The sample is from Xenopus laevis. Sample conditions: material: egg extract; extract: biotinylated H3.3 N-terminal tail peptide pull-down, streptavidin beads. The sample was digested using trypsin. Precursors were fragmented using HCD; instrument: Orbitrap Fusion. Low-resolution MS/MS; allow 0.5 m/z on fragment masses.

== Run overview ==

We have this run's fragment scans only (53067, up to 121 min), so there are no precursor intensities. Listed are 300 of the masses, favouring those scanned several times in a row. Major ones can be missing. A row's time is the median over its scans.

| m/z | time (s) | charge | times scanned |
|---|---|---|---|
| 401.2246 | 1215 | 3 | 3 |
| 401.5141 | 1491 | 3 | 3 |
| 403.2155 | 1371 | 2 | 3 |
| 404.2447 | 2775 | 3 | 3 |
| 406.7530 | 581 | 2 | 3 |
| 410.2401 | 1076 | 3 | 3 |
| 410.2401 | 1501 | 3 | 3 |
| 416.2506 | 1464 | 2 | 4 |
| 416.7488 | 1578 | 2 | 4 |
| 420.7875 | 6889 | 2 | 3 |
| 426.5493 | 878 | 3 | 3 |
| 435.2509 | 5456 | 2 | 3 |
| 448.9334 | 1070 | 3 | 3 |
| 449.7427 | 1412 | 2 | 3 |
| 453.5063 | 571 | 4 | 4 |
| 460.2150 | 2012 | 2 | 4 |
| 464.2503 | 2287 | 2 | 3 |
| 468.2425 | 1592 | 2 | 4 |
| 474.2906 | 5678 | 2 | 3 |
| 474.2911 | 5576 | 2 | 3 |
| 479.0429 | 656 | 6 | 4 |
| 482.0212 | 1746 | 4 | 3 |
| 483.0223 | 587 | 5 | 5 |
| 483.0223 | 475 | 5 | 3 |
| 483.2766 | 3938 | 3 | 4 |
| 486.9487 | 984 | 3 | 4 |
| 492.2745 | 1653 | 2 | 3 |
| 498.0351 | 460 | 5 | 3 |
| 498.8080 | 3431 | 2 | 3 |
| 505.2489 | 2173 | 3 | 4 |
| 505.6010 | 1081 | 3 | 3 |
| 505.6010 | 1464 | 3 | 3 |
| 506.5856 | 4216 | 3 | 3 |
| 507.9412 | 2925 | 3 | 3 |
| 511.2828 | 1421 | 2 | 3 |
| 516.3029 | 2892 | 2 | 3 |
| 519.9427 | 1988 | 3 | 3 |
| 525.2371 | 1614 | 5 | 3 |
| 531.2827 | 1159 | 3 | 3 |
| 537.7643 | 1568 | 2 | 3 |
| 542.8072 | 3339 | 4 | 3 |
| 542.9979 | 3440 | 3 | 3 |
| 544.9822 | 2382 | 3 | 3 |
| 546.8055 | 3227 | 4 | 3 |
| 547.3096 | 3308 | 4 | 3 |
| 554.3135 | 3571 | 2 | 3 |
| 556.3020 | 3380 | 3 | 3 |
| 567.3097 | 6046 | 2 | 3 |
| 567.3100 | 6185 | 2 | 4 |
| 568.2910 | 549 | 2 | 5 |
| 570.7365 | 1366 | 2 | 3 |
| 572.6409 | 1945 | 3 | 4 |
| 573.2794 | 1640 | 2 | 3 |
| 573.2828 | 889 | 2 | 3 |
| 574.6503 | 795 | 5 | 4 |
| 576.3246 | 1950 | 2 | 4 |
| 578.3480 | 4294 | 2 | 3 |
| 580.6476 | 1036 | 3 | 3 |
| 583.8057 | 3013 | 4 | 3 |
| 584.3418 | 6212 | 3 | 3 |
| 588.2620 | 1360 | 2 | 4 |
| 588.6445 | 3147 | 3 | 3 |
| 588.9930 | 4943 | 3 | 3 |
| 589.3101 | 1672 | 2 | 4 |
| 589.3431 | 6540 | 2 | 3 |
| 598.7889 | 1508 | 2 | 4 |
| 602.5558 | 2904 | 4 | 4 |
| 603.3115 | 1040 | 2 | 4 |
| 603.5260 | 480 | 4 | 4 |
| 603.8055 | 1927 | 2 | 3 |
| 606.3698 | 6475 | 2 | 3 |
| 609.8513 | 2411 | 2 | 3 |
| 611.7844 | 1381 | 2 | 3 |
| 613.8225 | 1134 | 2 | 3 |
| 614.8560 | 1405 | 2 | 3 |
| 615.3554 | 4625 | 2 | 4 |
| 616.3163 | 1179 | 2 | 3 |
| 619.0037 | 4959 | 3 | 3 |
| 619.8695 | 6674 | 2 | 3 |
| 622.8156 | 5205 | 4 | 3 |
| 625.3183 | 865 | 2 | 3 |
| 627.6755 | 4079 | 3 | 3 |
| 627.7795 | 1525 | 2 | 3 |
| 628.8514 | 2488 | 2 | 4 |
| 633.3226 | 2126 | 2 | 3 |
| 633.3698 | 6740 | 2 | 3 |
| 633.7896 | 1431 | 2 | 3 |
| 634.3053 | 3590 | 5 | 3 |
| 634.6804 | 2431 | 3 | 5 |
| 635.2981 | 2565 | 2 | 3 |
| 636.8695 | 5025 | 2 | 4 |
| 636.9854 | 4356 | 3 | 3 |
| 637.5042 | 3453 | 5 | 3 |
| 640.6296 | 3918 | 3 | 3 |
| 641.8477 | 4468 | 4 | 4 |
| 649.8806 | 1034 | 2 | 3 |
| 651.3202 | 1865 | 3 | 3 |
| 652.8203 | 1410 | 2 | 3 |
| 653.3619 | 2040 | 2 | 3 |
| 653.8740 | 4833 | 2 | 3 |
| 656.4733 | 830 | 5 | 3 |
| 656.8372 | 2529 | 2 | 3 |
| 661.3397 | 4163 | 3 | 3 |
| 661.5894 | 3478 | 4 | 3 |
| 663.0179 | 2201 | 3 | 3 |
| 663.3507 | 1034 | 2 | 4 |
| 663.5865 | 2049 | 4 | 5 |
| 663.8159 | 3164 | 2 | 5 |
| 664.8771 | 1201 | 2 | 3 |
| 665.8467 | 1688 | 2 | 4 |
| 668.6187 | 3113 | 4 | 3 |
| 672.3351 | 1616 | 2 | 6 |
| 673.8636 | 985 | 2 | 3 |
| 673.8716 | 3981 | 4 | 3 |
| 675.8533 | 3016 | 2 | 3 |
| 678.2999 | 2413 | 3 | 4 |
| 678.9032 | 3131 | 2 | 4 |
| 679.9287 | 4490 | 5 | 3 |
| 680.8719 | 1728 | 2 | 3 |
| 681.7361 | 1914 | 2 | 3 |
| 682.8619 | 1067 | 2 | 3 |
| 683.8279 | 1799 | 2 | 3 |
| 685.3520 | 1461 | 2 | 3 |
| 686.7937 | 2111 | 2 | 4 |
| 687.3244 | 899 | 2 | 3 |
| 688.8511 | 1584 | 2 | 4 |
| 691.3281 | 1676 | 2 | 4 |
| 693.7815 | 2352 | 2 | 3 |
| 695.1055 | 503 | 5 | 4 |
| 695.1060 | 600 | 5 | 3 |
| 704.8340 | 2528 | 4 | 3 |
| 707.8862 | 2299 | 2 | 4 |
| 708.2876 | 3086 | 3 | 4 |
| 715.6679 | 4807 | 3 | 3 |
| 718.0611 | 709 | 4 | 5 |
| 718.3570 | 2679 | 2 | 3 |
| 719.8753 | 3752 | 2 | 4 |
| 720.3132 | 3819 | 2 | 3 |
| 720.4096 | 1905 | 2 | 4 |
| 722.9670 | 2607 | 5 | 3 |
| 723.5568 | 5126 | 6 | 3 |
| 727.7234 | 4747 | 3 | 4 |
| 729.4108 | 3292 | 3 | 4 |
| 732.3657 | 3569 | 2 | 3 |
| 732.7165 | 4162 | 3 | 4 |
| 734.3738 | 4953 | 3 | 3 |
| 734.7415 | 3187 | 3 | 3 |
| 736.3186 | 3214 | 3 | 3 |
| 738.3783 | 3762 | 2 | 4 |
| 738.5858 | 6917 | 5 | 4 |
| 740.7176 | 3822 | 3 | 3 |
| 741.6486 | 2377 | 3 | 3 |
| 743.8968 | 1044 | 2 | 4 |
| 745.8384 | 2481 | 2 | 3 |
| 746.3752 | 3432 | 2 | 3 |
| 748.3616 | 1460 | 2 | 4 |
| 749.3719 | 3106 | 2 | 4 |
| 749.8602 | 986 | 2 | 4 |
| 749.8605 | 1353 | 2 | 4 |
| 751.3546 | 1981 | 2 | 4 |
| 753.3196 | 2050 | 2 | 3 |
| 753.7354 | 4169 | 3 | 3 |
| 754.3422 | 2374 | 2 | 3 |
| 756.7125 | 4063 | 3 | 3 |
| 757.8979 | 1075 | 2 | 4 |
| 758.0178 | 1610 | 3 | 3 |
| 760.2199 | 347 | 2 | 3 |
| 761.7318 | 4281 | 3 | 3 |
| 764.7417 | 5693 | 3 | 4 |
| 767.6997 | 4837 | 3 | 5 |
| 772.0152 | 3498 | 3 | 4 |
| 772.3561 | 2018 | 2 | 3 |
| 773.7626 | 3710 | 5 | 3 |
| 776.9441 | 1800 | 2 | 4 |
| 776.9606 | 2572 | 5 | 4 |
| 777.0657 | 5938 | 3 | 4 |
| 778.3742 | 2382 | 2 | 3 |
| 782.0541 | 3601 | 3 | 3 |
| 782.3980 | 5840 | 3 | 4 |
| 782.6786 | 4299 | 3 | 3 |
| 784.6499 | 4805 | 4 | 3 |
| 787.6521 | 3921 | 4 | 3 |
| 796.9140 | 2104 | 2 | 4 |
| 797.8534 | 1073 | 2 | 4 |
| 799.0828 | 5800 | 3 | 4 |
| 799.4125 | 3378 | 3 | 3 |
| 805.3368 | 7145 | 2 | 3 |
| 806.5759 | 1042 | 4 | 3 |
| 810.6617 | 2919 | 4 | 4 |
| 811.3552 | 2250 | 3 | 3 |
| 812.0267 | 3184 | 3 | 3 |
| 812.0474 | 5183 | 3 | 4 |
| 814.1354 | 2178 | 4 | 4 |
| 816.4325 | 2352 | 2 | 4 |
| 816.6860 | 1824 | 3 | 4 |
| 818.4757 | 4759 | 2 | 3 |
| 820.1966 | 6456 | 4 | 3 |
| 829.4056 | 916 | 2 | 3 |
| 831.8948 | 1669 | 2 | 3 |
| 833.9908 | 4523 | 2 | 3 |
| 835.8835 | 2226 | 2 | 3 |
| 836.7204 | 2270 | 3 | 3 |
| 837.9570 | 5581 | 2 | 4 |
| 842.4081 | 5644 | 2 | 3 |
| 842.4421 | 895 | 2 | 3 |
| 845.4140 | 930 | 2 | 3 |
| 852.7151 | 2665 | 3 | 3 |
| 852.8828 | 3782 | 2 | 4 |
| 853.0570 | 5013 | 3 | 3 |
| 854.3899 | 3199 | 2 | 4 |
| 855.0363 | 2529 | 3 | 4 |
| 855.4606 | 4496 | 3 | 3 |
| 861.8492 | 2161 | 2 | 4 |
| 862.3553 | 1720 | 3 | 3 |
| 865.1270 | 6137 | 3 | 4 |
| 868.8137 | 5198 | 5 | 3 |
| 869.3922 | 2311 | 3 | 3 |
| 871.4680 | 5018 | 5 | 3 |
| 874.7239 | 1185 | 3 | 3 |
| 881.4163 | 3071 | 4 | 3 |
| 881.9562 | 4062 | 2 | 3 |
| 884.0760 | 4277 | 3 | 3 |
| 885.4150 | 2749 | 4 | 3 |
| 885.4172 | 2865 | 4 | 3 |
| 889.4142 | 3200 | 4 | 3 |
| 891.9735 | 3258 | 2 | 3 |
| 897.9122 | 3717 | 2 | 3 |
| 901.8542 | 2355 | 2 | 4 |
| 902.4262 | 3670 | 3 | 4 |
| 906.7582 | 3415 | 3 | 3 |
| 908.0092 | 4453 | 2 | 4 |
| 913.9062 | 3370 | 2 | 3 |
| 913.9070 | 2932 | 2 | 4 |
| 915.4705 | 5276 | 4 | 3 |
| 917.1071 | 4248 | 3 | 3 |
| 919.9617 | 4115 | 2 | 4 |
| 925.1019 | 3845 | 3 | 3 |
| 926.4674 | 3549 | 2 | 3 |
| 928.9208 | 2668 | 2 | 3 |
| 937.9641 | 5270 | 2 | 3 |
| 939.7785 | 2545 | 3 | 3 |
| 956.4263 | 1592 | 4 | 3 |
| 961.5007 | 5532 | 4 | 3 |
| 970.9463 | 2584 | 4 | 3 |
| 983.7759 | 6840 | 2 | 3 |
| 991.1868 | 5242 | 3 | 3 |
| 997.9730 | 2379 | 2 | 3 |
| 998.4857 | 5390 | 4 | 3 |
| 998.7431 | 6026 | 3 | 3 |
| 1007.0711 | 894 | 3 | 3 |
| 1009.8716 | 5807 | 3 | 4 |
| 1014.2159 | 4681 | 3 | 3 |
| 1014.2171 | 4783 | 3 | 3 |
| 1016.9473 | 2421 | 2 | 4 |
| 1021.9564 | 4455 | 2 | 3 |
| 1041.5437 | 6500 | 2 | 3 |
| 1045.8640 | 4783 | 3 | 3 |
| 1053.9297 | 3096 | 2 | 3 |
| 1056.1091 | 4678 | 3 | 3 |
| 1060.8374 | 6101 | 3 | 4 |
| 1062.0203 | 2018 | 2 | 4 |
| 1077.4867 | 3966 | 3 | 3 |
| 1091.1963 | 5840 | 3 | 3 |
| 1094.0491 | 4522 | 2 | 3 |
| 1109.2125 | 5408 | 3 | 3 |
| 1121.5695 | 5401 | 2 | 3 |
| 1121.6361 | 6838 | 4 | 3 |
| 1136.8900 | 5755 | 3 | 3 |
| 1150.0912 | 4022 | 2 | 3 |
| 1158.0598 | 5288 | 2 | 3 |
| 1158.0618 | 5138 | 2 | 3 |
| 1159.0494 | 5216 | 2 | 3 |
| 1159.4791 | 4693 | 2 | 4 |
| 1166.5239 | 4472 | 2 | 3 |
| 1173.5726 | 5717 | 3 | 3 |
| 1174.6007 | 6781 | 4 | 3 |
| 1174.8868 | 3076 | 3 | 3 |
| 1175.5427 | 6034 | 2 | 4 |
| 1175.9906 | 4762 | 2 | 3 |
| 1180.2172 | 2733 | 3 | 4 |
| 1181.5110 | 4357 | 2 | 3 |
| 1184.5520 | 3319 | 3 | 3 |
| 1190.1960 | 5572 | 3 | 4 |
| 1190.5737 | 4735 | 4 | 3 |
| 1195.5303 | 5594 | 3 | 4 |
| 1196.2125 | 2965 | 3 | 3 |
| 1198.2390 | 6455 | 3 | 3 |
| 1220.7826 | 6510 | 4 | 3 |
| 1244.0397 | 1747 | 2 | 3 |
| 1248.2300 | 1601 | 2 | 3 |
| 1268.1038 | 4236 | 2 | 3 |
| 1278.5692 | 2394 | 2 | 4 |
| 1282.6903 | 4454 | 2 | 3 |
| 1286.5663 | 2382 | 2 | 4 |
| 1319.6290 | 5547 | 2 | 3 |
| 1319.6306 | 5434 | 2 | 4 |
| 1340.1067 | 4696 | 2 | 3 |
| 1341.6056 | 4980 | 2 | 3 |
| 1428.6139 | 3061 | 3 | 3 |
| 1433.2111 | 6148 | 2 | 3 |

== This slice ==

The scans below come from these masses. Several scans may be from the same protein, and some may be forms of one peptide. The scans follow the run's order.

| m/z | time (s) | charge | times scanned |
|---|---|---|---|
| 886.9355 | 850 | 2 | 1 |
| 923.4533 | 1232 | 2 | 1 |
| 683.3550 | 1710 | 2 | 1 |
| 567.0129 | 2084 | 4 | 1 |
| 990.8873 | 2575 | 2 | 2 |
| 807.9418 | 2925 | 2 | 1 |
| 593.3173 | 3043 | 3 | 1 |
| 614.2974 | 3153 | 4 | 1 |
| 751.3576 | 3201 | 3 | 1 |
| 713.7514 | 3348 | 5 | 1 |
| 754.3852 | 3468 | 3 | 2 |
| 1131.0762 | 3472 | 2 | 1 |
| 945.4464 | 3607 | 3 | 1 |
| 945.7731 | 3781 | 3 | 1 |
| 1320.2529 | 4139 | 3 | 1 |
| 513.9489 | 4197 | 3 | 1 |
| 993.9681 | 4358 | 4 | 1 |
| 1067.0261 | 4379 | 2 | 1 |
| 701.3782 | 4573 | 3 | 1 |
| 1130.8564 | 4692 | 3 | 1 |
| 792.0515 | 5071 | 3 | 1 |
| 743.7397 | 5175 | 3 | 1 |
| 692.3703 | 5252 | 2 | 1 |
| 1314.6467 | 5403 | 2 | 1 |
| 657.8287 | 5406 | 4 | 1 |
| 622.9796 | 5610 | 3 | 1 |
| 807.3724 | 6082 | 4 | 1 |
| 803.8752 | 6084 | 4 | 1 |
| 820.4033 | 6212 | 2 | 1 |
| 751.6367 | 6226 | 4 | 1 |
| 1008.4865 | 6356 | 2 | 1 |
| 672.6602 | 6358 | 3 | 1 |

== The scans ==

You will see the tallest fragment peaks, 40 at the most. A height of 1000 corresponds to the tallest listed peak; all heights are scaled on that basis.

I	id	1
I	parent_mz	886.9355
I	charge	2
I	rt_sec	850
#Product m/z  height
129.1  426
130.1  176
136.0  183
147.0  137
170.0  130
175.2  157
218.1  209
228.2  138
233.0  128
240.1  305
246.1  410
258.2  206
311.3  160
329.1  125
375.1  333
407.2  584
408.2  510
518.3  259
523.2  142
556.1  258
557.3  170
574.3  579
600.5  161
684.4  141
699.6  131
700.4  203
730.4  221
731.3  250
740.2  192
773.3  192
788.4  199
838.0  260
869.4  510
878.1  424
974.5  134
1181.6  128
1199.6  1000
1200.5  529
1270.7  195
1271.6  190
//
Candidate: NMEKAPQNENVGSQVK (99%)
Source protein: Intracellular hyaluronan-binding protein 4.L (habp4.L, Q6PB22)
Assignments: 1199.6 y(11), 574.3 b(5), 1200.5 y(11) 13C, 129.1 y(1)-H2O, 878.1 prec-H2O 2+, 246.1 b(2) or y(2), 375.1 b(3), 518.3 y(5), 556.1 b(5)-H2O, 731.3 y(7), 218.1 a(2), 1270.7 y(12), 1271.6 y(12) 13C, 600.5 y(11) 2+, 147.0 y(1), 974.5 y(9), 1181.6 y(11)-H2O

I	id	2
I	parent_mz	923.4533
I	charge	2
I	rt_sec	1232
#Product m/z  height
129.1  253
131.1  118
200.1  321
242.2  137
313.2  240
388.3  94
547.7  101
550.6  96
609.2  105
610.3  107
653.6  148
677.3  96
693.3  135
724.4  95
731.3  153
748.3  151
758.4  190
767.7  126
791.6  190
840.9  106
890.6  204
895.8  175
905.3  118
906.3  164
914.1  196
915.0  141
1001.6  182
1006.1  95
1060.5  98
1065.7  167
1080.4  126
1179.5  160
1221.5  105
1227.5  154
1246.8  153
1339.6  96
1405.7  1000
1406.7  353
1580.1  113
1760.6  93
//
Candidate: LQAKPEVSSDEDIQMR (99%)
Source protein: Trifunctional enzyme subunit alpha, mitochondrial (hadha.L, A0A8J0VDZ9)
Assignments: 1405.7 y(12), 1406.7 y(12) 13C, 313.2 b(3), 758.4 y(13)-H2O 2+, 906.3 y(7), 1179.5 y(10), 748.3 b(7)-H2O, 242.2 b(2), 1080.4 y(9)

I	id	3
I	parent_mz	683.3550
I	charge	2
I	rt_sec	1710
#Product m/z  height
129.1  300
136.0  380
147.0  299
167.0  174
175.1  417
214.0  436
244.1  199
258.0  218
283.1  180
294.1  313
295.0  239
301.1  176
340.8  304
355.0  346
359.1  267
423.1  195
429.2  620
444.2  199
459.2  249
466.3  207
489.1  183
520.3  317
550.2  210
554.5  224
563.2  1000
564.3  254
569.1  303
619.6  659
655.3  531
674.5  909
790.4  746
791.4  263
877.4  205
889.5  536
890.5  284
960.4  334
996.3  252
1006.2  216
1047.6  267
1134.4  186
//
Candidate: SSGSSAVVQPTAFK (99%)
Source protein: Uncharacterized protein LOC734419 isoform X1 (poldip3.L, A0A8J0UZH5)
Assignments: 563.2 y(5), 674.5 prec-H2O 2+, 790.4 y(7), 889.5 y(8), 214.0 b(3)-H2O, 175.1 b(2), 960.4 y(9), 294.1 y(2), 129.1 y(1)-H2O, 147.0 y(1) or a(2), 890.5 y(8) 13C, 1047.6 y(10), 791.4 y(7) 13C, 564.3 y(5) 13C, 459.2 b(6)-H2O, 466.3 y(4), 1134.4 y(11), 301.1 b(4)-H2O

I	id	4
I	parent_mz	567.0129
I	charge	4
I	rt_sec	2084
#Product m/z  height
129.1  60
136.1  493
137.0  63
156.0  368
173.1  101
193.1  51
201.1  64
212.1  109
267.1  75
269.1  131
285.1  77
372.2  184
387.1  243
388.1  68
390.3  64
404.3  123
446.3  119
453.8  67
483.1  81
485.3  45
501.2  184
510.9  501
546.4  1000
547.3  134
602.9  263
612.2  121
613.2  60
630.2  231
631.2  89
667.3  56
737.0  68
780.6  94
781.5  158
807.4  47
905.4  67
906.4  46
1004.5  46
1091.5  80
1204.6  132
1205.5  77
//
Candidate: SLFHNAHVNALPNGYEESEH (99%)
Source protein: Cytochrome c oxidase subunit (cox6a1.L, Q4FZP3)
Assignments: 546.4 b(10) 2+, 510.9 b(9) 2+, 136.1 imm. Y, 156.0 y(1), 602.9 b(11) 2+, 630.2 y(5), 372.2 y(3), 501.2 y(4), 1204.6 b(11), 404.3 b(7) 2+, 612.2 y(5)-H2O, 173.1 a(2), 631.2 y(5) 13C, 483.1 y(4)-H2O or y(8) 2+, 1091.5 b(10), 1205.5 b(11) 13C, 285.1 y(2), 267.1 y(2)-H2O, 737.0 b(14) 2+, 453.8 b(8) 2+, 201.1 b(2), 613.2 y(5)-H2O 13C, 807.4 b(7), 906.4 b(8), 485.3 b(4)

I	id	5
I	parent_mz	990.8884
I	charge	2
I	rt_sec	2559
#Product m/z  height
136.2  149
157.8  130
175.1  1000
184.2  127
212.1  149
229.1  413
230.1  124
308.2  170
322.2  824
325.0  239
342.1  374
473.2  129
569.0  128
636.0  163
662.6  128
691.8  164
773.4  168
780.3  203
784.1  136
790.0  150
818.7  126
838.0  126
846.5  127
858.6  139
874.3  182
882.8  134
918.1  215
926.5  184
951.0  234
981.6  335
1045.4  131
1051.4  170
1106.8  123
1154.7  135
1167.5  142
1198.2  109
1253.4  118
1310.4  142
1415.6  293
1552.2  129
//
Candidate: NNLSENEEDYHYC[+47.9847]FR (90%)
Source protein: Intracellular hyaluronan-binding protein 4.L (habp4.L, Q6PB22)
Assignments: 175.1 y(1), 322.2 y(2), 229.1 b(2), 342.1 b(3), 981.6 prec-H2O 2+, 325.0 b(3)-NH3, 1051.4 y(7), 773.4 y(5), 212.1 b(2)-NH3, 136.2 imm. Y, 1045.4 b(9), 473.2 y(3)

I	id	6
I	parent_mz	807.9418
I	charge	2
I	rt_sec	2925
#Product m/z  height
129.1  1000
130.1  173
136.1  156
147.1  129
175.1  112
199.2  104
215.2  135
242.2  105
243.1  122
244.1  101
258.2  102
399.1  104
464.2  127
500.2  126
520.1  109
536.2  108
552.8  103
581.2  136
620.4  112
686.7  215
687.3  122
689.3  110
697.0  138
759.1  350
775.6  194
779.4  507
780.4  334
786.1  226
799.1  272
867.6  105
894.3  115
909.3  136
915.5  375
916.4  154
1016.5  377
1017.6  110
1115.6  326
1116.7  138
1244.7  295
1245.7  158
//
Candidate: ELKEVTPEALQMVK (99%)
Source protein: Phosphoribosylaminoimidazole carboxylase (XELAEV_18005305mg, A0A974DX35)
Assignments: 129.1 y(1)-H2O, 779.4 b(7)-H2O, 1016.5 y(9), 915.5 y(8), 1115.6 y(10), 1244.7 y(11), 799.1 prec-H2O 2+, 1245.7 y(11) 13C, 916.4 y(8) 13C, 1116.7 y(10) 13C, 581.2 b(5)-H2O, 215.2 a(2), 147.1 y(1), 500.2 b(4), 243.1 b(2), 1017.6 y(9) 13C, 689.3 y(6)

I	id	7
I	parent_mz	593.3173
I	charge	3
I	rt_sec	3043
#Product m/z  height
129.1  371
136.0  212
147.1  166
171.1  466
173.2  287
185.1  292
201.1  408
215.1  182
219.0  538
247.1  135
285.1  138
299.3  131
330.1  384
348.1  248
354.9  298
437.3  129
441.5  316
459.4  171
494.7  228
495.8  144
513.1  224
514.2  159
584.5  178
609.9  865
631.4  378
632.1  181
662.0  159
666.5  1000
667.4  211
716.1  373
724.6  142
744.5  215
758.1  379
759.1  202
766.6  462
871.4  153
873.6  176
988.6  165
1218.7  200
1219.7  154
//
Candidate: DMTVITEDEISKLRK (99%)
Source protein: Splicing factor Cactin (cactin.L, A0A1L8HW42)
Assignments: 666.5 y(11) 2+, 609.9 y(10) 2+, 219.0 a(2), 766.6 y(13) 2+, 330.1 b(3)-H2O or y(8) 3+, 631.4 y(5), 716.1 y(12) 2+, 129.1 y(1)-H2O, 348.1 b(3), 494.7 y(8) 2+, 744.5 y(6), 1218.7 y(10), 873.6 y(7), 147.1 y(1), 988.6 y(8), 1219.7 y(10) 13C, 285.1 y(2)-H2O, 247.1 b(2), 437.3 y(7) 2+

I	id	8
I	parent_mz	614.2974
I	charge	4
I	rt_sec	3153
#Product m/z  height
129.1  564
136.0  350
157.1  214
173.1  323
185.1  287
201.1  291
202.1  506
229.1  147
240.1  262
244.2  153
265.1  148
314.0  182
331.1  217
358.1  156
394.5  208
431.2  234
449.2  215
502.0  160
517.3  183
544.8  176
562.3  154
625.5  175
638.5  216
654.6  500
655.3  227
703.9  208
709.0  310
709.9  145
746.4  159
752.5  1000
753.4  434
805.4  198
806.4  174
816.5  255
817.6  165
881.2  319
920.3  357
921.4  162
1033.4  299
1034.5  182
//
Candidate: SNEYSIEKPMEILDQDKQMR (99%)
Source protein: Intracellular hyaluronan-binding protein 4.L (habp4.L, Q6PB22)
Assignments: 752.5 y(12) 2+, 202.1 b(2), 654.6 y(16) 3+ or b(11) 2+, 920.3 y(7), 136.0 imm. Y, 881.2 y(14) 2+, 709.0 y(17) 3+, 1033.4 y(8), 185.1 b(2)-NH3, 816.5 y(13) 2+ or b(14)-H2O 2+, 331.1 b(3), 638.5 y(10) 2+, 157.1 y(1)-H2O, 703.9 y(11) 2+, 805.4 y(6), 517.3 y(8) 2+, 314.0 b(3)-NH3, 1034.5 y(8) 13C, 544.8 y(13) 3+, 625.5 y(15) 3+, 921.4 y(7) 13C, 502.0 y(12) 3+, 562.3 y(4)

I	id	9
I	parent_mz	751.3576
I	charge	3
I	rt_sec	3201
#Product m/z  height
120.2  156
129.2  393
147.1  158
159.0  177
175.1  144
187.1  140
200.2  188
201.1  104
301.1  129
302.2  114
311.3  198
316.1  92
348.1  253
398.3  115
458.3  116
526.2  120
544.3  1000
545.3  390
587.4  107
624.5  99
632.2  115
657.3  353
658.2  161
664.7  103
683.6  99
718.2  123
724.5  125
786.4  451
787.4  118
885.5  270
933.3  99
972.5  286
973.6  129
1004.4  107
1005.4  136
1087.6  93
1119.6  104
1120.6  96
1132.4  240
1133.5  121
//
Candidate: AKEGMDGDEAQFSVEIPVNSK with an M+1 precursor (99%)
Source protein: Splicing factor Cactin (cactin.L, A0A1L8HW42)
Assignments: 544.3 y(5), 786.4 y(7), 129.2 y(1)-H2O, 545.3 y(5) 13C, 657.3 y(6), 972.5 y(9), 885.5 y(8), 348.1 y(3), 1132.4 b(11), 200.2 b(2), 658.2 y(6) 13C, 147.1 y(1), 120.2 imm. F, 973.6 y(9) 13C, 301.1 a(3), 724.5 y(13) 2+ or b(14)-H2O 2+, 1133.5 b(11) 13C, 526.2 y(5)-H2O, 787.4 y(7) 13C, 632.2 b(6), 1004.4 b(10), 1119.6 y(10), 683.6 b(13) 2+, 624.5 y(11) 2+, 933.3 b(9)

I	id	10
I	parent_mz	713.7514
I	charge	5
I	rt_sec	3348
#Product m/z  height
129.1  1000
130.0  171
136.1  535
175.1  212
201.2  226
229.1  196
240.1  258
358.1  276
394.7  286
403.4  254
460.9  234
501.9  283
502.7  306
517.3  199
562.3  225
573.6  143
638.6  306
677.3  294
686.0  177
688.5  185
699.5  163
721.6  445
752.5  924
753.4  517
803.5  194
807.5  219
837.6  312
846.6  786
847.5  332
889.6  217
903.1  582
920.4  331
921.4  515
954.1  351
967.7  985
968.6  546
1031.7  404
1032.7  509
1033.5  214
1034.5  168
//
Compared with scan 8, this peptide measures about 1110.56 Da heavier. Shared peaks include that scan's y(4), y(7), y(8) 2+, y(10) 2+ and y(12) 2+.
Candidate: EVRPNIMDRSNEYSIEKPMEILDQDKQMR (99%)
Source protein: Intracellular hyaluronan-binding protein 4.L (habp4.L, Q6PB22)
Assignments: 967.7 b(16) 2+, 752.5 y(12) 2+, 846.6 b(14) 2+, 903.1 b(15) 2+, 136.1 imm. Y, 721.6 b(12) 2+, 1031.7 b(17) 2+, 920.4 y(7), 638.6 y(10) 2+, 677.3 y(5), 403.4 y(6) 2+, 460.9 y(7) 2+, 201.2 a(2), 562.3 y(4), 175.1 y(1), 517.3 y(8) 2+, 229.1 b(2)

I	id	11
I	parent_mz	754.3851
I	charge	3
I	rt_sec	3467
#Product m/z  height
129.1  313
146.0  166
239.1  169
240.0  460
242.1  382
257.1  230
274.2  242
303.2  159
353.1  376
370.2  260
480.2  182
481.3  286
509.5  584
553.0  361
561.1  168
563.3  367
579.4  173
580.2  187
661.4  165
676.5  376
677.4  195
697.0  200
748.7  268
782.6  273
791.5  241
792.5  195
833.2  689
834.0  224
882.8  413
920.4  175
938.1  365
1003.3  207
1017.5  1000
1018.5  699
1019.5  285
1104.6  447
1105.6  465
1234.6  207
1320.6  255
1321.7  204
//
Candidate: QQLQVTGDASESPEDIFIRK (99%)
Source protein: Splicing factor Cactin (cactin.L, A0A1L8HW42)
Assignments: 1017.5 y(8), 1018.5 y(8) 13C, 833.2 y(15) 2+, 509.5 y(8) 2+, 240.0 b(2)-NH3, 1104.6 y(9), 882.8 y(16) 2+, 676.5 y(5), 353.1 b(3)-NH3, 563.3 y(4), 553.0 y(9) 2+, 129.1 y(1)-H2O, 481.3 b(4)-NH3, 782.6 y(14) 2+, 748.7 prec-H2O 3+, 370.2 b(3), 1320.6 y(11), 791.5 y(6), 257.1 b(2), 1003.3 y(18) 2+, 1321.7 y(11) 13C, 677.4 y(5) 13C, 580.2 b(5)-NH3, 480.2 b(4)-H2O, 920.4 y(7), 579.4 b(11) 2+ or b(5)-H2O, 239.1 b(2)-H2O, 303.2 y(2)

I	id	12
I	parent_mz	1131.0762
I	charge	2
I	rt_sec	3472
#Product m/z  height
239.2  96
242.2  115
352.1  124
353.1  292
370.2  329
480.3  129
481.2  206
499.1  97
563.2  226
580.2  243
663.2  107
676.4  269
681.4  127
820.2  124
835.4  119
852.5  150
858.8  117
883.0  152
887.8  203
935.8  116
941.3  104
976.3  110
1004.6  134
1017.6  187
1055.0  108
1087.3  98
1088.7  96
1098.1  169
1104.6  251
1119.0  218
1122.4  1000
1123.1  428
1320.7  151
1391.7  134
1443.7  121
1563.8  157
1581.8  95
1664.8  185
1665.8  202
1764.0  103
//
The same neutral mass as scan 11, in a different charge state and at about the same time. Recurring here: that scan's b(3), y(4), y(5), y(8), y(9) and y(11).
Candidate: QQLQVTGDASESPEDIFIRK (99%)
Source protein: Splicing factor Cactin (cactin.L, A0A1L8HW42)
Assignments: 1122.4 prec-H2O 2+, 370.2 b(3), 353.1 b(3)-NH3, 676.4 y(5), 1104.6 y(9), 580.2 b(5)-NH3, 563.2 y(4), 481.2 b(4)-NH3, 1665.8 y(15) 13C, 1017.6 y(8), 1664.8 y(15), 1563.8 y(14), 1320.7 y(11), 852.5 b(8)-H2O, 1391.7 y(12), 480.3 b(4)-H2O, 681.4 b(6)-NH3, 352.1 b(3)-H2O, 941.3 b(9), 1764.0 y(16), 239.2 b(2)-H2O

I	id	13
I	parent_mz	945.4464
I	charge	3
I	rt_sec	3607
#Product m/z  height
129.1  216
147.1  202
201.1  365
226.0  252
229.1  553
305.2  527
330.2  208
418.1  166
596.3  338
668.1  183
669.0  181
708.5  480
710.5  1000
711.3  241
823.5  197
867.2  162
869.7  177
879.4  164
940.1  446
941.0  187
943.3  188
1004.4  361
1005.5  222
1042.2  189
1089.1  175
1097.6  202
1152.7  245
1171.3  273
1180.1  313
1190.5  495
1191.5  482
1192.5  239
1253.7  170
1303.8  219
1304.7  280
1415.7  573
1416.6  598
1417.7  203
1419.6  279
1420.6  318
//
Candidate: VETFFKDDANHDPQWSEEQLISAK (99%)
Source protein: Phosphoribosylaminoimidazole carboxylase (XELAEV_18005305mg, A0A974DX35)
Assignments: 710.5 b(12) 2+, 1416.6 y(12) 13C, 1415.7 y(12), 229.1 b(2), 305.2 y(3), 1190.5 y(10), 708.5 y(12) 2+, 201.1 a(2), 1004.4 y(9), 596.3 a(5) or y(10) 2+, 1304.7 b(11), 1419.6 b(12), 1152.7 b(19) 2+, 1005.5 y(9) 13C, 1303.8 y(22) 2+, 129.1 y(1)-H2O, 330.2 b(3), 147.1 y(1), 1042.2 y(18) 2+, 869.7 y(22) 3+, 418.1 y(4)

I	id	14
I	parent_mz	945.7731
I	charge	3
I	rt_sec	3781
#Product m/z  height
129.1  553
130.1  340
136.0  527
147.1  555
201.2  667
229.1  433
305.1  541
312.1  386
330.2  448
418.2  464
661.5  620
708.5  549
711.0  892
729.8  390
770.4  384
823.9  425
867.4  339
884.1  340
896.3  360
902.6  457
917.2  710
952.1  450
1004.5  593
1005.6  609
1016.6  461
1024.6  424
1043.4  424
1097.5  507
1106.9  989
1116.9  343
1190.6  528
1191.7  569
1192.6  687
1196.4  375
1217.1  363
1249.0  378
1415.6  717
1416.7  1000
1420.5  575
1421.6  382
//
Compared with scan 13, the neutral mass is about 0.98 Da heavier. Recurring here: that scan's b(12) 2+, y(1), y(3), y(4), y(9), y(10), y(12) and y(12) 2+.
Candidate: VETFFKDDAN[+0.9840]HDPQWSEEQLISAK (85%) or none of these (15%)
Source protein: Phosphoribosylaminoimidazole carboxylase (XELAEV_18005305mg, A0A974DX35)
Assignments: 1106.9 y(19) 2+, 711.0 b(12) 2+, 1415.6 y(12), 1004.5 y(9), 1420.5 b(12), 147.1 y(1), 129.1 y(1)-H2O, 708.5 y(12) 2+, 305.1 y(3), 1190.6 y(10), 418.2 y(4), 330.2 b(3) or y(6) 2+, 229.1 b(2), 1024.6 b(17) 2+, 312.1 b(3)-H2O, 1421.6 b(12) 13C, 867.4 b(7)

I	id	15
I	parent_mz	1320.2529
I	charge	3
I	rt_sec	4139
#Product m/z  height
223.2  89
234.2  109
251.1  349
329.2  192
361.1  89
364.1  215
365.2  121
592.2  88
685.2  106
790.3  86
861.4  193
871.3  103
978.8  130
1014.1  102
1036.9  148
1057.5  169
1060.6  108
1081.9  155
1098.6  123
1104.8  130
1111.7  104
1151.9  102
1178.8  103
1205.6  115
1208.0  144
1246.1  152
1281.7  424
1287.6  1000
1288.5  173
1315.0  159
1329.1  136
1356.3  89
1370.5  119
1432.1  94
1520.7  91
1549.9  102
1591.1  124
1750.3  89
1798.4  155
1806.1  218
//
Candidate: IHINNGPDPVFATEEVNKEEQEGS[+79.9663]DEEWEQVGPR (65%) or none of these (35%)
Source protein: Ubiquitin carboxyl-terminal hydrolase 10-A (usp10-a, Q2NL57), if the peptide is right
Assignments: 1287.6 prec-H3PO4 3+, 251.1 b(2), 1806.1 y(32)-H3PO4 2+, 364.1 b(3), 861.4 b(8), 329.2 y(3), 1057.5 b(10), 1798.4 y(31) 2+, 1246.1 b(22) 2+, 1329.1 y(23)-H3PO4 2+, 1370.5 y(12)-H3PO4, 1178.8 y(20)-H3PO4 2+, 871.3 y(7), 1549.9 y(26) 2+, 223.2 a(2), 592.2 b(5)

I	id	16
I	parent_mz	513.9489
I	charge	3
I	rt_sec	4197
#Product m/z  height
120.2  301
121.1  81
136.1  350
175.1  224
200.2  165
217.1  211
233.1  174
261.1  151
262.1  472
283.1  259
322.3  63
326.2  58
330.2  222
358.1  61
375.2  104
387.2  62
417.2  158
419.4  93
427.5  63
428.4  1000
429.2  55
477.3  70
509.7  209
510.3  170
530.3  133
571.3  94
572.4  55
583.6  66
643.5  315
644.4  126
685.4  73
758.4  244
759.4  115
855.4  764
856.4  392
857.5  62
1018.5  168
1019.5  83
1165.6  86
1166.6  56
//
Candidate: FNIFYPDLINKR (99%)
Source protein: Splicing factor Cactin (cactin.L, A0A1L8HW42)
Assignments: 428.4 y(7) 2+, 855.4 y(7), 262.1 b(2), 856.4 y(7) 13C, 136.1 imm. Y, 643.5 y(5), 120.2 imm. F, 758.4 y(6), 175.1 y(1), 509.7 y(8) 2+, 1018.5 y(8), 417.2 y(3), 530.3 y(4), 644.4 y(5) 13C, 759.4 y(6) 13C, 375.2 b(3), 419.4 y(7)-H2O 2+, 1165.6 y(9), 1019.5 y(8) 13C, 685.4 b(5), 583.6 y(9) 2+, 322.3 y(5) 2+, 358.1 b(3)-NH3, 1166.6 y(9) 13C

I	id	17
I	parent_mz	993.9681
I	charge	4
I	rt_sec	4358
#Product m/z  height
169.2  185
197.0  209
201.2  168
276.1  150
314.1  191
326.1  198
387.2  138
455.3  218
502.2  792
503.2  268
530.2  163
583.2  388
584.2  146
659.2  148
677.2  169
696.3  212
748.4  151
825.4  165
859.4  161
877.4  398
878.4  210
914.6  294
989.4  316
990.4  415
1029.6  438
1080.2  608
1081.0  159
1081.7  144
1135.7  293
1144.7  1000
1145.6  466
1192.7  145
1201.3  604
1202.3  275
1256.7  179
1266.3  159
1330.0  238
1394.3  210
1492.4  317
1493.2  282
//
Candidate: EAFSEIEAIPVEEQIETTETTEATEEEHAKVPEEK (90%)
Source protein: Intracellular hyaluronan-binding protein 4.L (habp4.L, Q6PB22)
Assignments: 1144.7 y(20) 2+, 502.2 y(4), 1080.2 y(19) 2+, 1201.3 y(21) 2+, 1029.6 y(18) 2+, 990.4 b(9), 877.4 b(8), 1492.4 y(26) 2+, 989.4 prec-H2O 4+, 914.6 y(16) 2+, 1135.7 y(20)-H2O 2+, 503.2 y(4) 13C, 1330.0 y(23) 2+, 878.4 b(8) 13C, 1394.3 y(24) 2+, 677.2 b(6), 201.2 b(2), 859.4 b(8)-H2O, 276.1 y(2), 659.2 b(6)-H2O, 387.2 y(3)-H2O

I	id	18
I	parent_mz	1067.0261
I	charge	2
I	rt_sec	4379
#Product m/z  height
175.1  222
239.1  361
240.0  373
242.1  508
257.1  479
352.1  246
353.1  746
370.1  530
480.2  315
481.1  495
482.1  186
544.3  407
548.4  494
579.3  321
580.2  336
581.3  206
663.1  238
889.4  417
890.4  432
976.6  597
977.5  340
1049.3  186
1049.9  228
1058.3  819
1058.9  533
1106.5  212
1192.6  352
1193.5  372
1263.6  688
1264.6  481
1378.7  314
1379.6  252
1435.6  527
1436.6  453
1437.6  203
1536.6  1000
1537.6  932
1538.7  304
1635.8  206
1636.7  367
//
Compared with scan 11, the neutral mass is about 128.10 Da lighter. Recurring here: scan 11's b(2) and b(3). Moved by the same mass: scan 11's y(2) to 175.1 (y(1) here), y(5) to 548.4 (y(4) here), y(8) to 889.4 (y(7) here), y(9) to 976.6 (y(8) here), y(11) to 1192.6 (y(10) here).
Candidate: QQLQVTGDASESPEDIFIR (99%)
Source protein: Splicing factor Cactin (cactin.L, A0A1L8HW42)
Assignments: 1536.6 y(14), 1537.6 y(14) 13C, 1058.3 prec-H2O 2+, 353.1 b(3)-NH3, 1263.6 y(11), 976.6 y(8), 1058.9 prec-NH3 2+, 370.1 b(3), 1435.6 y(13), 481.1 b(4)-NH3, 548.4 y(4), 1264.6 y(11) 13C, 257.1 b(2), 1436.6 y(13) 13C, 889.4 y(7), 240.0 b(2)-NH3, 239.1 b(2)-H2O, 1192.6 y(10), 977.5 y(8) 13C, 580.2 b(5)-NH3, 579.3 b(5)-H2O, 480.2 b(4)-H2O, 1378.7 y(12), 1379.6 y(12) 13C, 352.1 b(3)-H2O, 175.1 y(1), 1635.8 y(15), 482.1 b(4)-NH3 13C

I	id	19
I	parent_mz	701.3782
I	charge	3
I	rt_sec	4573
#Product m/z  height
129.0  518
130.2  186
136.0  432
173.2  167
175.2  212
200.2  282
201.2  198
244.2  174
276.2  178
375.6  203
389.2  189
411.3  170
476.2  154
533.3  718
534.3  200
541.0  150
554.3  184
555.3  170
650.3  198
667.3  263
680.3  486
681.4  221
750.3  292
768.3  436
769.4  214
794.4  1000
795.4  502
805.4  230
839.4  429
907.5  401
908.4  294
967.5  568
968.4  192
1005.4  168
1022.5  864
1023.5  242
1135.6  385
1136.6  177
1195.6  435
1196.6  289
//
Candidate: KPVNDITAQLDINFGSLTR (99%)
Source protein: Intracellular hyaluronan-binding protein 4.L (habp4.L, Q6PB22)
Assignments: 794.4 y(7), 1022.5 y(9), 533.3 y(5), 967.5 b(9), 795.4 y(7) 13C, 680.3 y(6), 768.3 b(7), 1195.6 b(11), 839.4 b(8), 907.5 y(8), 1135.6 y(10), 908.4 y(8) 13C, 750.3 b(7)-H2O, 1196.6 b(11) 13C, 667.3 b(6), 1023.5 y(9) 13C, 805.4 b(15)-NH3 2+ or b(15)-H2O 2+, 681.4 y(6) 13C, 769.4 b(7) 13C, 175.2 y(1), 534.3 y(5) 13C, 650.3 b(6)-NH3, 968.4 b(9) 13C, 389.2 y(3), 554.3 b(5), 276.2 y(2), 1136.6 y(10) 13C, 1005.4 y(9)-NH3, 476.2 y(4), 541.0 b(10) 2+

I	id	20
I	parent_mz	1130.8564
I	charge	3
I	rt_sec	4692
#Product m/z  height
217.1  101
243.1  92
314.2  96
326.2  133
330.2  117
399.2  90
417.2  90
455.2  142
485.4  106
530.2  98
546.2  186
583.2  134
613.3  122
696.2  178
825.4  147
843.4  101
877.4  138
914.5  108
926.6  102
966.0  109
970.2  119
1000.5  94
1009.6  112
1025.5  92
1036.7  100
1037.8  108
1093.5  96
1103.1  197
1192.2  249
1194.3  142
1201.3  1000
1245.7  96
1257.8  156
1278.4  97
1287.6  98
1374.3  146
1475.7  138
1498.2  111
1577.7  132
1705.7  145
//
Against scan 17, this peptide measures about 582.30 Da lighter. The peaks in common include scan 17's b(8). Moved by the same mass, divided by the ion's charge: that scan's y(24) 2+ to 1103.1 (y(19) 2+ here), y(26) 2+ to 1201.3 (y(21) 2+ here).
Candidate: EAFSEIEAIPVEEQIETTETTEATEEEHAK (90%)
Source protein: Intracellular hyaluronan-binding protein 4.L (habp4.L, Q6PB22)
Assignments: 1201.3 y(21) 2+, 1192.2 y(21)-H2O 2+, 1103.1 y(19) 2+, 546.2 b(5)-H2O, 1257.8 y(22) 2+, 825.4 y(7)-H2O, 1705.7 y(15), 1475.7 y(13), 877.4 b(8), 613.3 y(5), 914.5 y(8), 843.4 y(7), 1245.7 y(11), 1025.5 y(9)-H2O, 417.2 b(4)-H2O

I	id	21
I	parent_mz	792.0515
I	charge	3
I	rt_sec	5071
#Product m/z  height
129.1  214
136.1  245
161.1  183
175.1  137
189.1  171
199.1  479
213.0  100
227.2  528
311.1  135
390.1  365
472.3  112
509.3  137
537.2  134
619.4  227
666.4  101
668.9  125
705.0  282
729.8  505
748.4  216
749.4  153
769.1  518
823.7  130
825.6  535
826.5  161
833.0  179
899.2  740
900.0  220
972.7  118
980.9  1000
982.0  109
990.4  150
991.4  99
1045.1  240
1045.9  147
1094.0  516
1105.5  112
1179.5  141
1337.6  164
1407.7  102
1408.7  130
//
Candidate: STPEYFLEACQDNKEFAILR (99%)
Source protein: Splicing factor Cactin (cactin.L, A0A1L8HW42)
Assignments: 980.9 y(16) 2+, 899.2 y(15) 2+, 825.6 y(14) 2+, 769.1 y(13) 2+, 1094.0 y(18) 2+, 729.8 y(18) 3+, 136.1 imm. Y, 1045.1 y(17) 2+, 619.4 y(5), 748.4 y(6), 161.1 a(2), 189.1 b(2), 990.4 y(8), 175.1 y(1), 668.9 y(11) 2+, 1105.5 y(9), 472.3 y(4), 1407.7 y(12), 991.4 y(8) 13C

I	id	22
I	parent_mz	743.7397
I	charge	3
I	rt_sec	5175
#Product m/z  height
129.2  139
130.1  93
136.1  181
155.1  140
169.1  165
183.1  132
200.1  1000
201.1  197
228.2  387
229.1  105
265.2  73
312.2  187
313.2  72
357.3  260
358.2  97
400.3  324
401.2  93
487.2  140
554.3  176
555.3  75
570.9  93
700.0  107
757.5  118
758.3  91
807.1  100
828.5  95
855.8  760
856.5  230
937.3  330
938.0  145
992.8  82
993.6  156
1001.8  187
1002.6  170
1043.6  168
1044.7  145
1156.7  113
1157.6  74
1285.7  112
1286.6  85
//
Candidate: NIEYPVDLEISKDLLSPGVK (99%)
Source protein: Ubiquitin carboxyl-terminal hydrolase 10-A (usp10-a, Q2NL57)
Assignments: 200.1 a(2), 855.8 y(16) 2+, 228.2 b(2) or y(2)-H2O, 937.3 y(17) 2+, 400.3 y(4), 357.3 y(7) 2+ or b(3), 1001.8 y(18) 2+, 136.1 imm. Y, 1043.6 y(10), 487.2 y(5), 757.5 y(14) 2+, 1156.7 y(11), 1285.7 y(12), 700.0 y(13) 2+, 807.1 y(15) 2+, 828.5 y(8), 570.9 y(16) 3+, 401.2 y(4) 13C, 1286.6 y(12) 13C, 992.8 b(18) 2+ or y(18)-H2O 2+, 1157.6 y(11) 13C

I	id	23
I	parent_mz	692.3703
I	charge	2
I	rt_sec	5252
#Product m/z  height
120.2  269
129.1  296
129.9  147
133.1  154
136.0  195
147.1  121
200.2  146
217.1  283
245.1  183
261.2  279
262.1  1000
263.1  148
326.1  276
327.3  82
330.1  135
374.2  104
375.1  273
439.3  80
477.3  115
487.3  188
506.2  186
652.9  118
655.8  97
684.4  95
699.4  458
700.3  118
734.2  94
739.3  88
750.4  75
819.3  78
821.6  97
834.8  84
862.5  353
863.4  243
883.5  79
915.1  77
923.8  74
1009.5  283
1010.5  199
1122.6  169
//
Against scan 16, this peptide measures about 156.10 Da lighter. Recurring here: scan 16's b(2) and b(3). Shifted by that mass: scan 16's y(3) to 261.2 (y(2) here), y(4) to 374.2 (y(3) here), y(5) to 487.3 (y(4) here), y(7) to 699.4 (y(6) here), y(8) to 862.5 (y(7) here).
Candidate: FNIFYPDLINK (99%)
Source protein: Splicing factor Cactin (cactin.L, A0A1L8HW42)
Assignments: 262.1 b(2), 699.4 y(6), 862.5 y(7), 129.1 y(1)-H2O, 1009.5 y(8), 261.2 y(2), 375.1 b(3), 863.4 y(7) 13C, 136.0 imm. Y, 487.3 y(4), 245.1 b(2)-NH3, 1122.6 y(9), 147.1 y(1), 700.3 y(6) 13C, 374.2 y(3)

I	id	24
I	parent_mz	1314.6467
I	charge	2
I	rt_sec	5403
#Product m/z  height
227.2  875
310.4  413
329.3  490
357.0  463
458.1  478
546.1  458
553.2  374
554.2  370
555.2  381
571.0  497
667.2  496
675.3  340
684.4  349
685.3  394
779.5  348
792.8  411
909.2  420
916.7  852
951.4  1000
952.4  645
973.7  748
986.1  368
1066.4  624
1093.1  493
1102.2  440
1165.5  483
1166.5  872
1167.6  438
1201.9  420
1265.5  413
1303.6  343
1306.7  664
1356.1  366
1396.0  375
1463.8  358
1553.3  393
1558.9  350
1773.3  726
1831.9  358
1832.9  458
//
Candidate: LLTVQELPFDAHVVDFEEDQQR (90%)
Source protein: Splicing factor Cactin (cactin.L, A0A1L8HW42)
Assignments: 951.4 y(7), 227.2 b(2), 952.4 y(7) 13C, 1066.4 y(8), 667.2 b(6)-NH3, 1165.5 y(9), 546.1 y(4), 1832.9 y(15) 13C, 555.2 b(5), 1463.8 b(13), 1831.9 y(15), 684.4 b(6), 779.5 b(7)-H2O, 675.3 y(5)

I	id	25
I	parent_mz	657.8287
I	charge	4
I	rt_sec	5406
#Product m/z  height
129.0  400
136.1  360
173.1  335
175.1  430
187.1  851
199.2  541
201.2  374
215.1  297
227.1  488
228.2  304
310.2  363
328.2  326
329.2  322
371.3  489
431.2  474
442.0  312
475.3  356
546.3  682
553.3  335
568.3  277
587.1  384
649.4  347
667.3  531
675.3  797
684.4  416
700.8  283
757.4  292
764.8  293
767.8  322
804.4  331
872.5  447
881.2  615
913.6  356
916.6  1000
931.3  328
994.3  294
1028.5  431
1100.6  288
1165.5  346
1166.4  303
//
Same neutral mass as scan 24, in a different charge state and at about the same time. Shared peaks include scan 24's b(2), b(6), y(4), y(5) and y(9).
Candidate: LLTVQELPFDAHVVDFEEDQQR (90%)
Source protein: Splicing factor Cactin (cactin.L, A0A1L8HW42)
Assignments: 916.6 y(15) 2+, 675.3 y(5), 546.3 y(4), 199.2 a(2), 227.1 b(2), 431.2 y(3), 175.1 y(1), 684.4 b(6), 310.2 b(3)-H2O, 1165.5 y(9), 804.4 y(6), 328.2 b(3), 767.8 y(19) 3+, 1166.4 y(9) 13C

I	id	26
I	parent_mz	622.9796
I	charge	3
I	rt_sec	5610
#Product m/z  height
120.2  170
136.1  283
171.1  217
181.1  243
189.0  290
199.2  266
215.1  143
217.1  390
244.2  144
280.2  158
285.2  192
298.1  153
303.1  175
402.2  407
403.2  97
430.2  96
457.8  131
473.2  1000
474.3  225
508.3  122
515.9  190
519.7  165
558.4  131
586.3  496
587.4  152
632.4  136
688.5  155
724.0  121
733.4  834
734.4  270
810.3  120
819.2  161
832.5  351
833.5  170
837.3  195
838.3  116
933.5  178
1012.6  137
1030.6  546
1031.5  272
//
Candidate: SEYDGDGIPTVFIAVAGR (99%)
Source protein: Phosphoribosylaminoimidazole carboxylase (XELAEV_18005305mg, A0A974DX35)
Assignments: 473.2 y(5), 733.4 y(7), 1030.6 y(10), 586.3 y(6), 402.2 y(4), 217.1 b(2), 832.5 y(8), 189.0 a(2), 136.1 imm. Y, 1031.5 y(10) 13C, 734.4 y(7) 13C, 474.3 y(5) 13C, 837.3 b(8), 515.9 y(10) 2+, 933.5 y(9), 303.1 y(3), 833.5 y(8) 13C, 120.2 imm. F, 819.2 b(8)-H2O, 587.4 y(6) 13C, 215.1 y(2)-NH3, 632.4 b(12)-H2O 2+, 838.3 b(8) 13C, 403.2 y(4) 13C

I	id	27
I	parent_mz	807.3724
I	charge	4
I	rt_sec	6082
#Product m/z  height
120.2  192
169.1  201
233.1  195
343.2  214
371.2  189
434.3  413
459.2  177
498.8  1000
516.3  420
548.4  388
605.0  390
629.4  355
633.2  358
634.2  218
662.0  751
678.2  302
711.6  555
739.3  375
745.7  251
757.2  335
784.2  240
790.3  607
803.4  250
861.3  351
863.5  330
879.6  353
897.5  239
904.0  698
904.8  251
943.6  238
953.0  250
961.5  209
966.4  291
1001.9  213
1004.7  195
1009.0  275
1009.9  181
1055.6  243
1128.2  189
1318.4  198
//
Candidate: REEAFPHEVINVLADAPNPDDPEDFPALA with a calcium ion in place of two protons (+37.947 Da) (unlocalised) (90%)
Source protein: Intracellular hyaluronan-binding protein 4.L (habp4.L, Q6PB22)
Assignments: 498.8 b(8) 2+, 662.0 b(11) 2+, 904.0 b(24) 3+, 790.3 b(21) 3+, 711.6 b(12) 2+, 434.3 b(7) 2+, 605.0 b(10) 2+, 548.4 b(9) 2+, 633.2 y(6) or b(5), 861.3 b(15) 2+, 1009.0 b(27) 3+, 803.4 b(14) 2+, 953.0 b(25) 3+, 1001.9 b(18) 2+, 120.2 imm. F, 371.2 y(4)

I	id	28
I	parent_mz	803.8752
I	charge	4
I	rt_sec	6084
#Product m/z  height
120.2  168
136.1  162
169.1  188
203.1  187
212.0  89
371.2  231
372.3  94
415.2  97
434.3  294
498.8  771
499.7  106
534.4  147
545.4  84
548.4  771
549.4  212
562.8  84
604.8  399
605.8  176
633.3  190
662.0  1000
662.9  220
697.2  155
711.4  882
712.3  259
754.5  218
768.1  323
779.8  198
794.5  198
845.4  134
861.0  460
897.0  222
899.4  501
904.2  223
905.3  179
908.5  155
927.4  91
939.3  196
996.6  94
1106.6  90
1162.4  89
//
Candidate: unknown

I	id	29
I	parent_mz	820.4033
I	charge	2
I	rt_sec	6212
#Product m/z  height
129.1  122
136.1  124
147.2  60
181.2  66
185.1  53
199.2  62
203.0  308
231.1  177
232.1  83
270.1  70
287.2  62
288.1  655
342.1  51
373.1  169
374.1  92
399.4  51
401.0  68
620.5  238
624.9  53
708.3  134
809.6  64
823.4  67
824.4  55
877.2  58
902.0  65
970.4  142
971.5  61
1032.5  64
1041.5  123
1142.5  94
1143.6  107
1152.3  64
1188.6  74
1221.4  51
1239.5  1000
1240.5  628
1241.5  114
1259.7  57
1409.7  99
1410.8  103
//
Candidate: MVGLPTAFDMMLTGR (99%)
Source protein: Trifunctional enzyme subunit alpha, mitochondrial (hadha.L, A0A8J0VDZ9)
Assignments: 1239.5 y(11), 288.1 b(3), 1240.5 y(11) 13C, 203.0 a(2), 620.5 y(11) 2+, 231.1 b(2), 373.1 a(4), 970.4 y(8), 708.3 y(6), 1041.5 y(9), 1410.8 y(13) 13C, 1409.7 y(13), 1142.5 y(10), 232.1 y(2), 270.1 b(3)-H2O, 823.4 y(7), 971.5 y(8) 13C, 1221.4 y(11)-H2O

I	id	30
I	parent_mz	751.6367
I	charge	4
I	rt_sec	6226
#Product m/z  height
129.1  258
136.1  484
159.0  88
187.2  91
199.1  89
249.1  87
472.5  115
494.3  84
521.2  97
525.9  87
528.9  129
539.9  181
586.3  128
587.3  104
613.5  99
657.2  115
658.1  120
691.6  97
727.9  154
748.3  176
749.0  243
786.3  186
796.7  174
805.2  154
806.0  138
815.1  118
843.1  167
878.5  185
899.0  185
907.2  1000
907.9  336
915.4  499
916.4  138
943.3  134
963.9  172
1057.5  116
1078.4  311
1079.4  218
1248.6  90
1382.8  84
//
Candidate: GRQEDAEEYLGFILNGLHEEMLALKK (90%)
Source protein: Ubiquitin carboxyl-terminal hydrolase 10-A (usp10-a, Q2NL57) (or a close relative)
Assignments: 907.2 y(16) 2+, 915.4 b(8), 136.1 imm. Y, 1078.4 b(9), 129.1 y(1)-H2O, 1079.4 b(9) 13C, 786.3 b(7), 878.5 y(15) 2+, 539.9 b(9) 2+, 748.3 y(13) 2+, 963.9 y(17) 2+, 805.2 y(14) 2+, 916.4 b(8) 13C, 586.3 b(5), 657.2 b(6), 1248.6 b(11), 1382.8 y(12)

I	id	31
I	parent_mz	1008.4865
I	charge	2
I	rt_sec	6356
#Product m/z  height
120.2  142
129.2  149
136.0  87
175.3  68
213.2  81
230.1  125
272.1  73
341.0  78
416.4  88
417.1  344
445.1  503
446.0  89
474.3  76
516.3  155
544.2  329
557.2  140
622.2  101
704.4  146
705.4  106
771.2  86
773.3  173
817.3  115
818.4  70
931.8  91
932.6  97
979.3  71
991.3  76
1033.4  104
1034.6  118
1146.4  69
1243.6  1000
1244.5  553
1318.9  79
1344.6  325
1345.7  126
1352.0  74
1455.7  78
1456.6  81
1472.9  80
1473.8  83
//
Candidate: [-17.0265]-QADFVQTPITDIFGGHMR (99%)
Source protein: Ubiquitin carboxyl-terminal hydrolase 10-A (usp10-a, Q2NL57) (or a close relative)
Assignments: 1243.6 y(11), 1244.5 y(11) 13C, 445.1 b(4), 417.1 a(4), 544.2 b(5), 1344.6 y(12), 773.3 b(7), 516.3 a(5), 704.4 y(6), 557.2 y(5), 1345.7 y(12) 13C, 817.3 y(7), 1033.4 y(9), 622.2 y(11) 2+, 932.6 y(8), 446.0 b(4) 13C, 1473.8 y(13) 13C, 1456.6 y(13)-NH3 13C, 1472.9 y(13), 1455.7 y(13)-NH3, 818.4 y(7) 13C, 1146.4 y(10)

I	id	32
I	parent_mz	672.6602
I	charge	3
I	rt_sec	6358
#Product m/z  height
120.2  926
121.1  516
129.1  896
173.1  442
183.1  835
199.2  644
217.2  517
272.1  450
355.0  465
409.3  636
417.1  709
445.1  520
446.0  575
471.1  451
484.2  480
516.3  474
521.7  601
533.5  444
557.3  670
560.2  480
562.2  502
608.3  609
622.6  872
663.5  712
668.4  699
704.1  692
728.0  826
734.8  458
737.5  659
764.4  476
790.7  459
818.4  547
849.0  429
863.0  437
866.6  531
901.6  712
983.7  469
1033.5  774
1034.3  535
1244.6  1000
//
The same neutral mass as scan 31, at another charge and at about the same time. Shared peaks include scan 31's b(4), y(5), y(9) and y(11) 2+.
Candidate: [-17.0265]-QADFVQTPITDIFGGHMR (90%)
Source protein: Ubiquitin carboxyl-terminal hydrolase 10-A (usp10-a, Q2NL57) (or a close relative)
Assignments: 120.2 imm. F, 622.6 y(11) 2+, 183.1 b(2), 1033.5 y(9), 557.3 y(5), 1034.3 y(9) 13C, 445.1 b(4)

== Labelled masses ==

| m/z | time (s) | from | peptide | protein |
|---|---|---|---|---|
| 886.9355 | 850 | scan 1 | NMEKAPQNENVGSQVK | habp4.L |
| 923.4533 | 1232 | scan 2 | LQAKPEVSSDEDIQMR | hadha.L |
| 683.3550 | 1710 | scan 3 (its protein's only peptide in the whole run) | SSGSSAVVQPTAFK | poldip3.L (rests on one peptide) |
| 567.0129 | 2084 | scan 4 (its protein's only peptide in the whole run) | SLFHNAHVNALPNGYEESEH | cox6a1.L (rests on one peptide) |
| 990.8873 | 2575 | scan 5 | NNLSENEEDYHYC[+47.9847]FR | habp4.L |
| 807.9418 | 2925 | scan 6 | ELKEVTPEALQMVK | Phosphoribosylaminoimidazole carboxylase (A0A974DX35) |
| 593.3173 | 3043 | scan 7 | DMTVITEDEISKLRK | cactin.L |
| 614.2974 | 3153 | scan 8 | SNEYSIEKPMEILDQDKQMR | habp4.L |
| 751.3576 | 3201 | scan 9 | AKEGMDGDEAQFSVEIPVNSK with an M+1 precursor | cactin.L |
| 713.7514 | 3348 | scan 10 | EVRPNIMDRSNEYSIEKPMEILDQDKQMR | habp4.L |
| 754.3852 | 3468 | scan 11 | QQLQVTGDASESPEDIFIRK | cactin.L |
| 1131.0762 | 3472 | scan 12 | QQLQVTGDASESPEDIFIRK | cactin.L |
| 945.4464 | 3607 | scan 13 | VETFFKDDANHDPQWSEEQLISAK | Phosphoribosylaminoimidazole carboxylase (A0A974DX35) |
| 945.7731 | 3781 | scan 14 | VETFFKDDAN[+0.9840]HDPQWSEEQLISAK | Phosphoribosylaminoimidazole carboxylase (A0A974DX35) |
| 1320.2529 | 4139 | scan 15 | IHINNGPDPVFATEEVNKEEQEGS[+79.9663]DEEWEQVGPR (uncertain) | usp10-a, if the peptide is right |
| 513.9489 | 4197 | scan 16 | FNIFYPDLINKR | cactin.L |
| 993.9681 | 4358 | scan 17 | EAFSEIEAIPVEEQIETTETTEATEEEHAKVPEEK | habp4.L |
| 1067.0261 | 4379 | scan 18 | QQLQVTGDASESPEDIFIR | cactin.L |
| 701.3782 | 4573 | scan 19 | KPVNDITAQLDINFGSLTR | habp4.L |
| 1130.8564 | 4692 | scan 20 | EAFSEIEAIPVEEQIETTETTEATEEEHAK | habp4.L |
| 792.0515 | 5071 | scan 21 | STPEYFLEACQDNKEFAILR | cactin.L |
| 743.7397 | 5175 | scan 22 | NIEYPVDLEISKDLLSPGVK | usp10-a |
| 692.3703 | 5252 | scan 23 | FNIFYPDLINK | cactin.L |
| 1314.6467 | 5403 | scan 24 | LLTVQELPFDAHVVDFEEDQQR | cactin.L |
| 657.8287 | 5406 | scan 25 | LLTVQELPFDAHVVDFEEDQQR | cactin.L |
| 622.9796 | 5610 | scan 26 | SEYDGDGIPTVFIAVAGR | Phosphoribosylaminoimidazole carboxylase (A0A974DX35) |
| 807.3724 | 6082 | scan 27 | REEAFPHEVINVLADAPNPDDPEDFPALA and a calcium ion in place of two protons (+37.947 Da), position not fixed by the fragments | habp4.L |
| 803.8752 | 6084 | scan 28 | unknown | - |
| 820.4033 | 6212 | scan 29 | MVGLPTAFDMMLTGR | hadha.L |
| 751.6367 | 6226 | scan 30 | GRQEDAEEYLGFILNGLHEEMLALKK | usp10-a (or a close relative) |
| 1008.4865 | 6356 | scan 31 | [-17.0265]-QADFVQTPITDIFGGHMR | usp10-a (or a close relative) |
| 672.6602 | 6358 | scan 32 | [-17.0265]-QADFVQTPITDIFGGHMR | usp10-a (or a close relative) |

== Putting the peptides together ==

- Scans 1, 5, 8, 10, 17, 19, 20 and 27: 8 peptides of Intracellular hyaluronan-binding protein 4.L (habp4.L, Q6PB22). These scans cover residues 130-145, 157-185, 245-279, 328-361 and 376-404 of its 404 residues.
- Scans 2 and 29: 2 peptides of Trifunctional enzyme subunit alpha, mitochondrial (hadha.L, A0A8J0VDZ9). These scans cover residues 188-202 and 658-673 of its 760 residues.
- Scans 6, 13, 14 and 26: 3 peptides of Phosphoribosylaminoimidazole carboxylase (XELAEV_18005305mg, A0A974DX35). These scans cover residues 684-707, 791-804 and 872-889 of its 983 residues.
- Scans 7, 9, 11, 12, 16, 18, 21, 23, 24 and 25: 8 peptides of Splicing factor Cactin (cactin.L, A0A1L8HW42). These scans cover residues 404-418, 594-615, 621-661 and 709-740 of its 789 residues.
- Scans 22, 30, 31 and 32: 3 peptides of Ubiquitin carboxyl-terminal hydrolase 10-A (usp10-a, Q2NL57). These scans cover residues 512-537, 587-604 and 696-715 of its 791 residues. 2 of the peptides could also come from a close relative. Scan 15 may belong here too.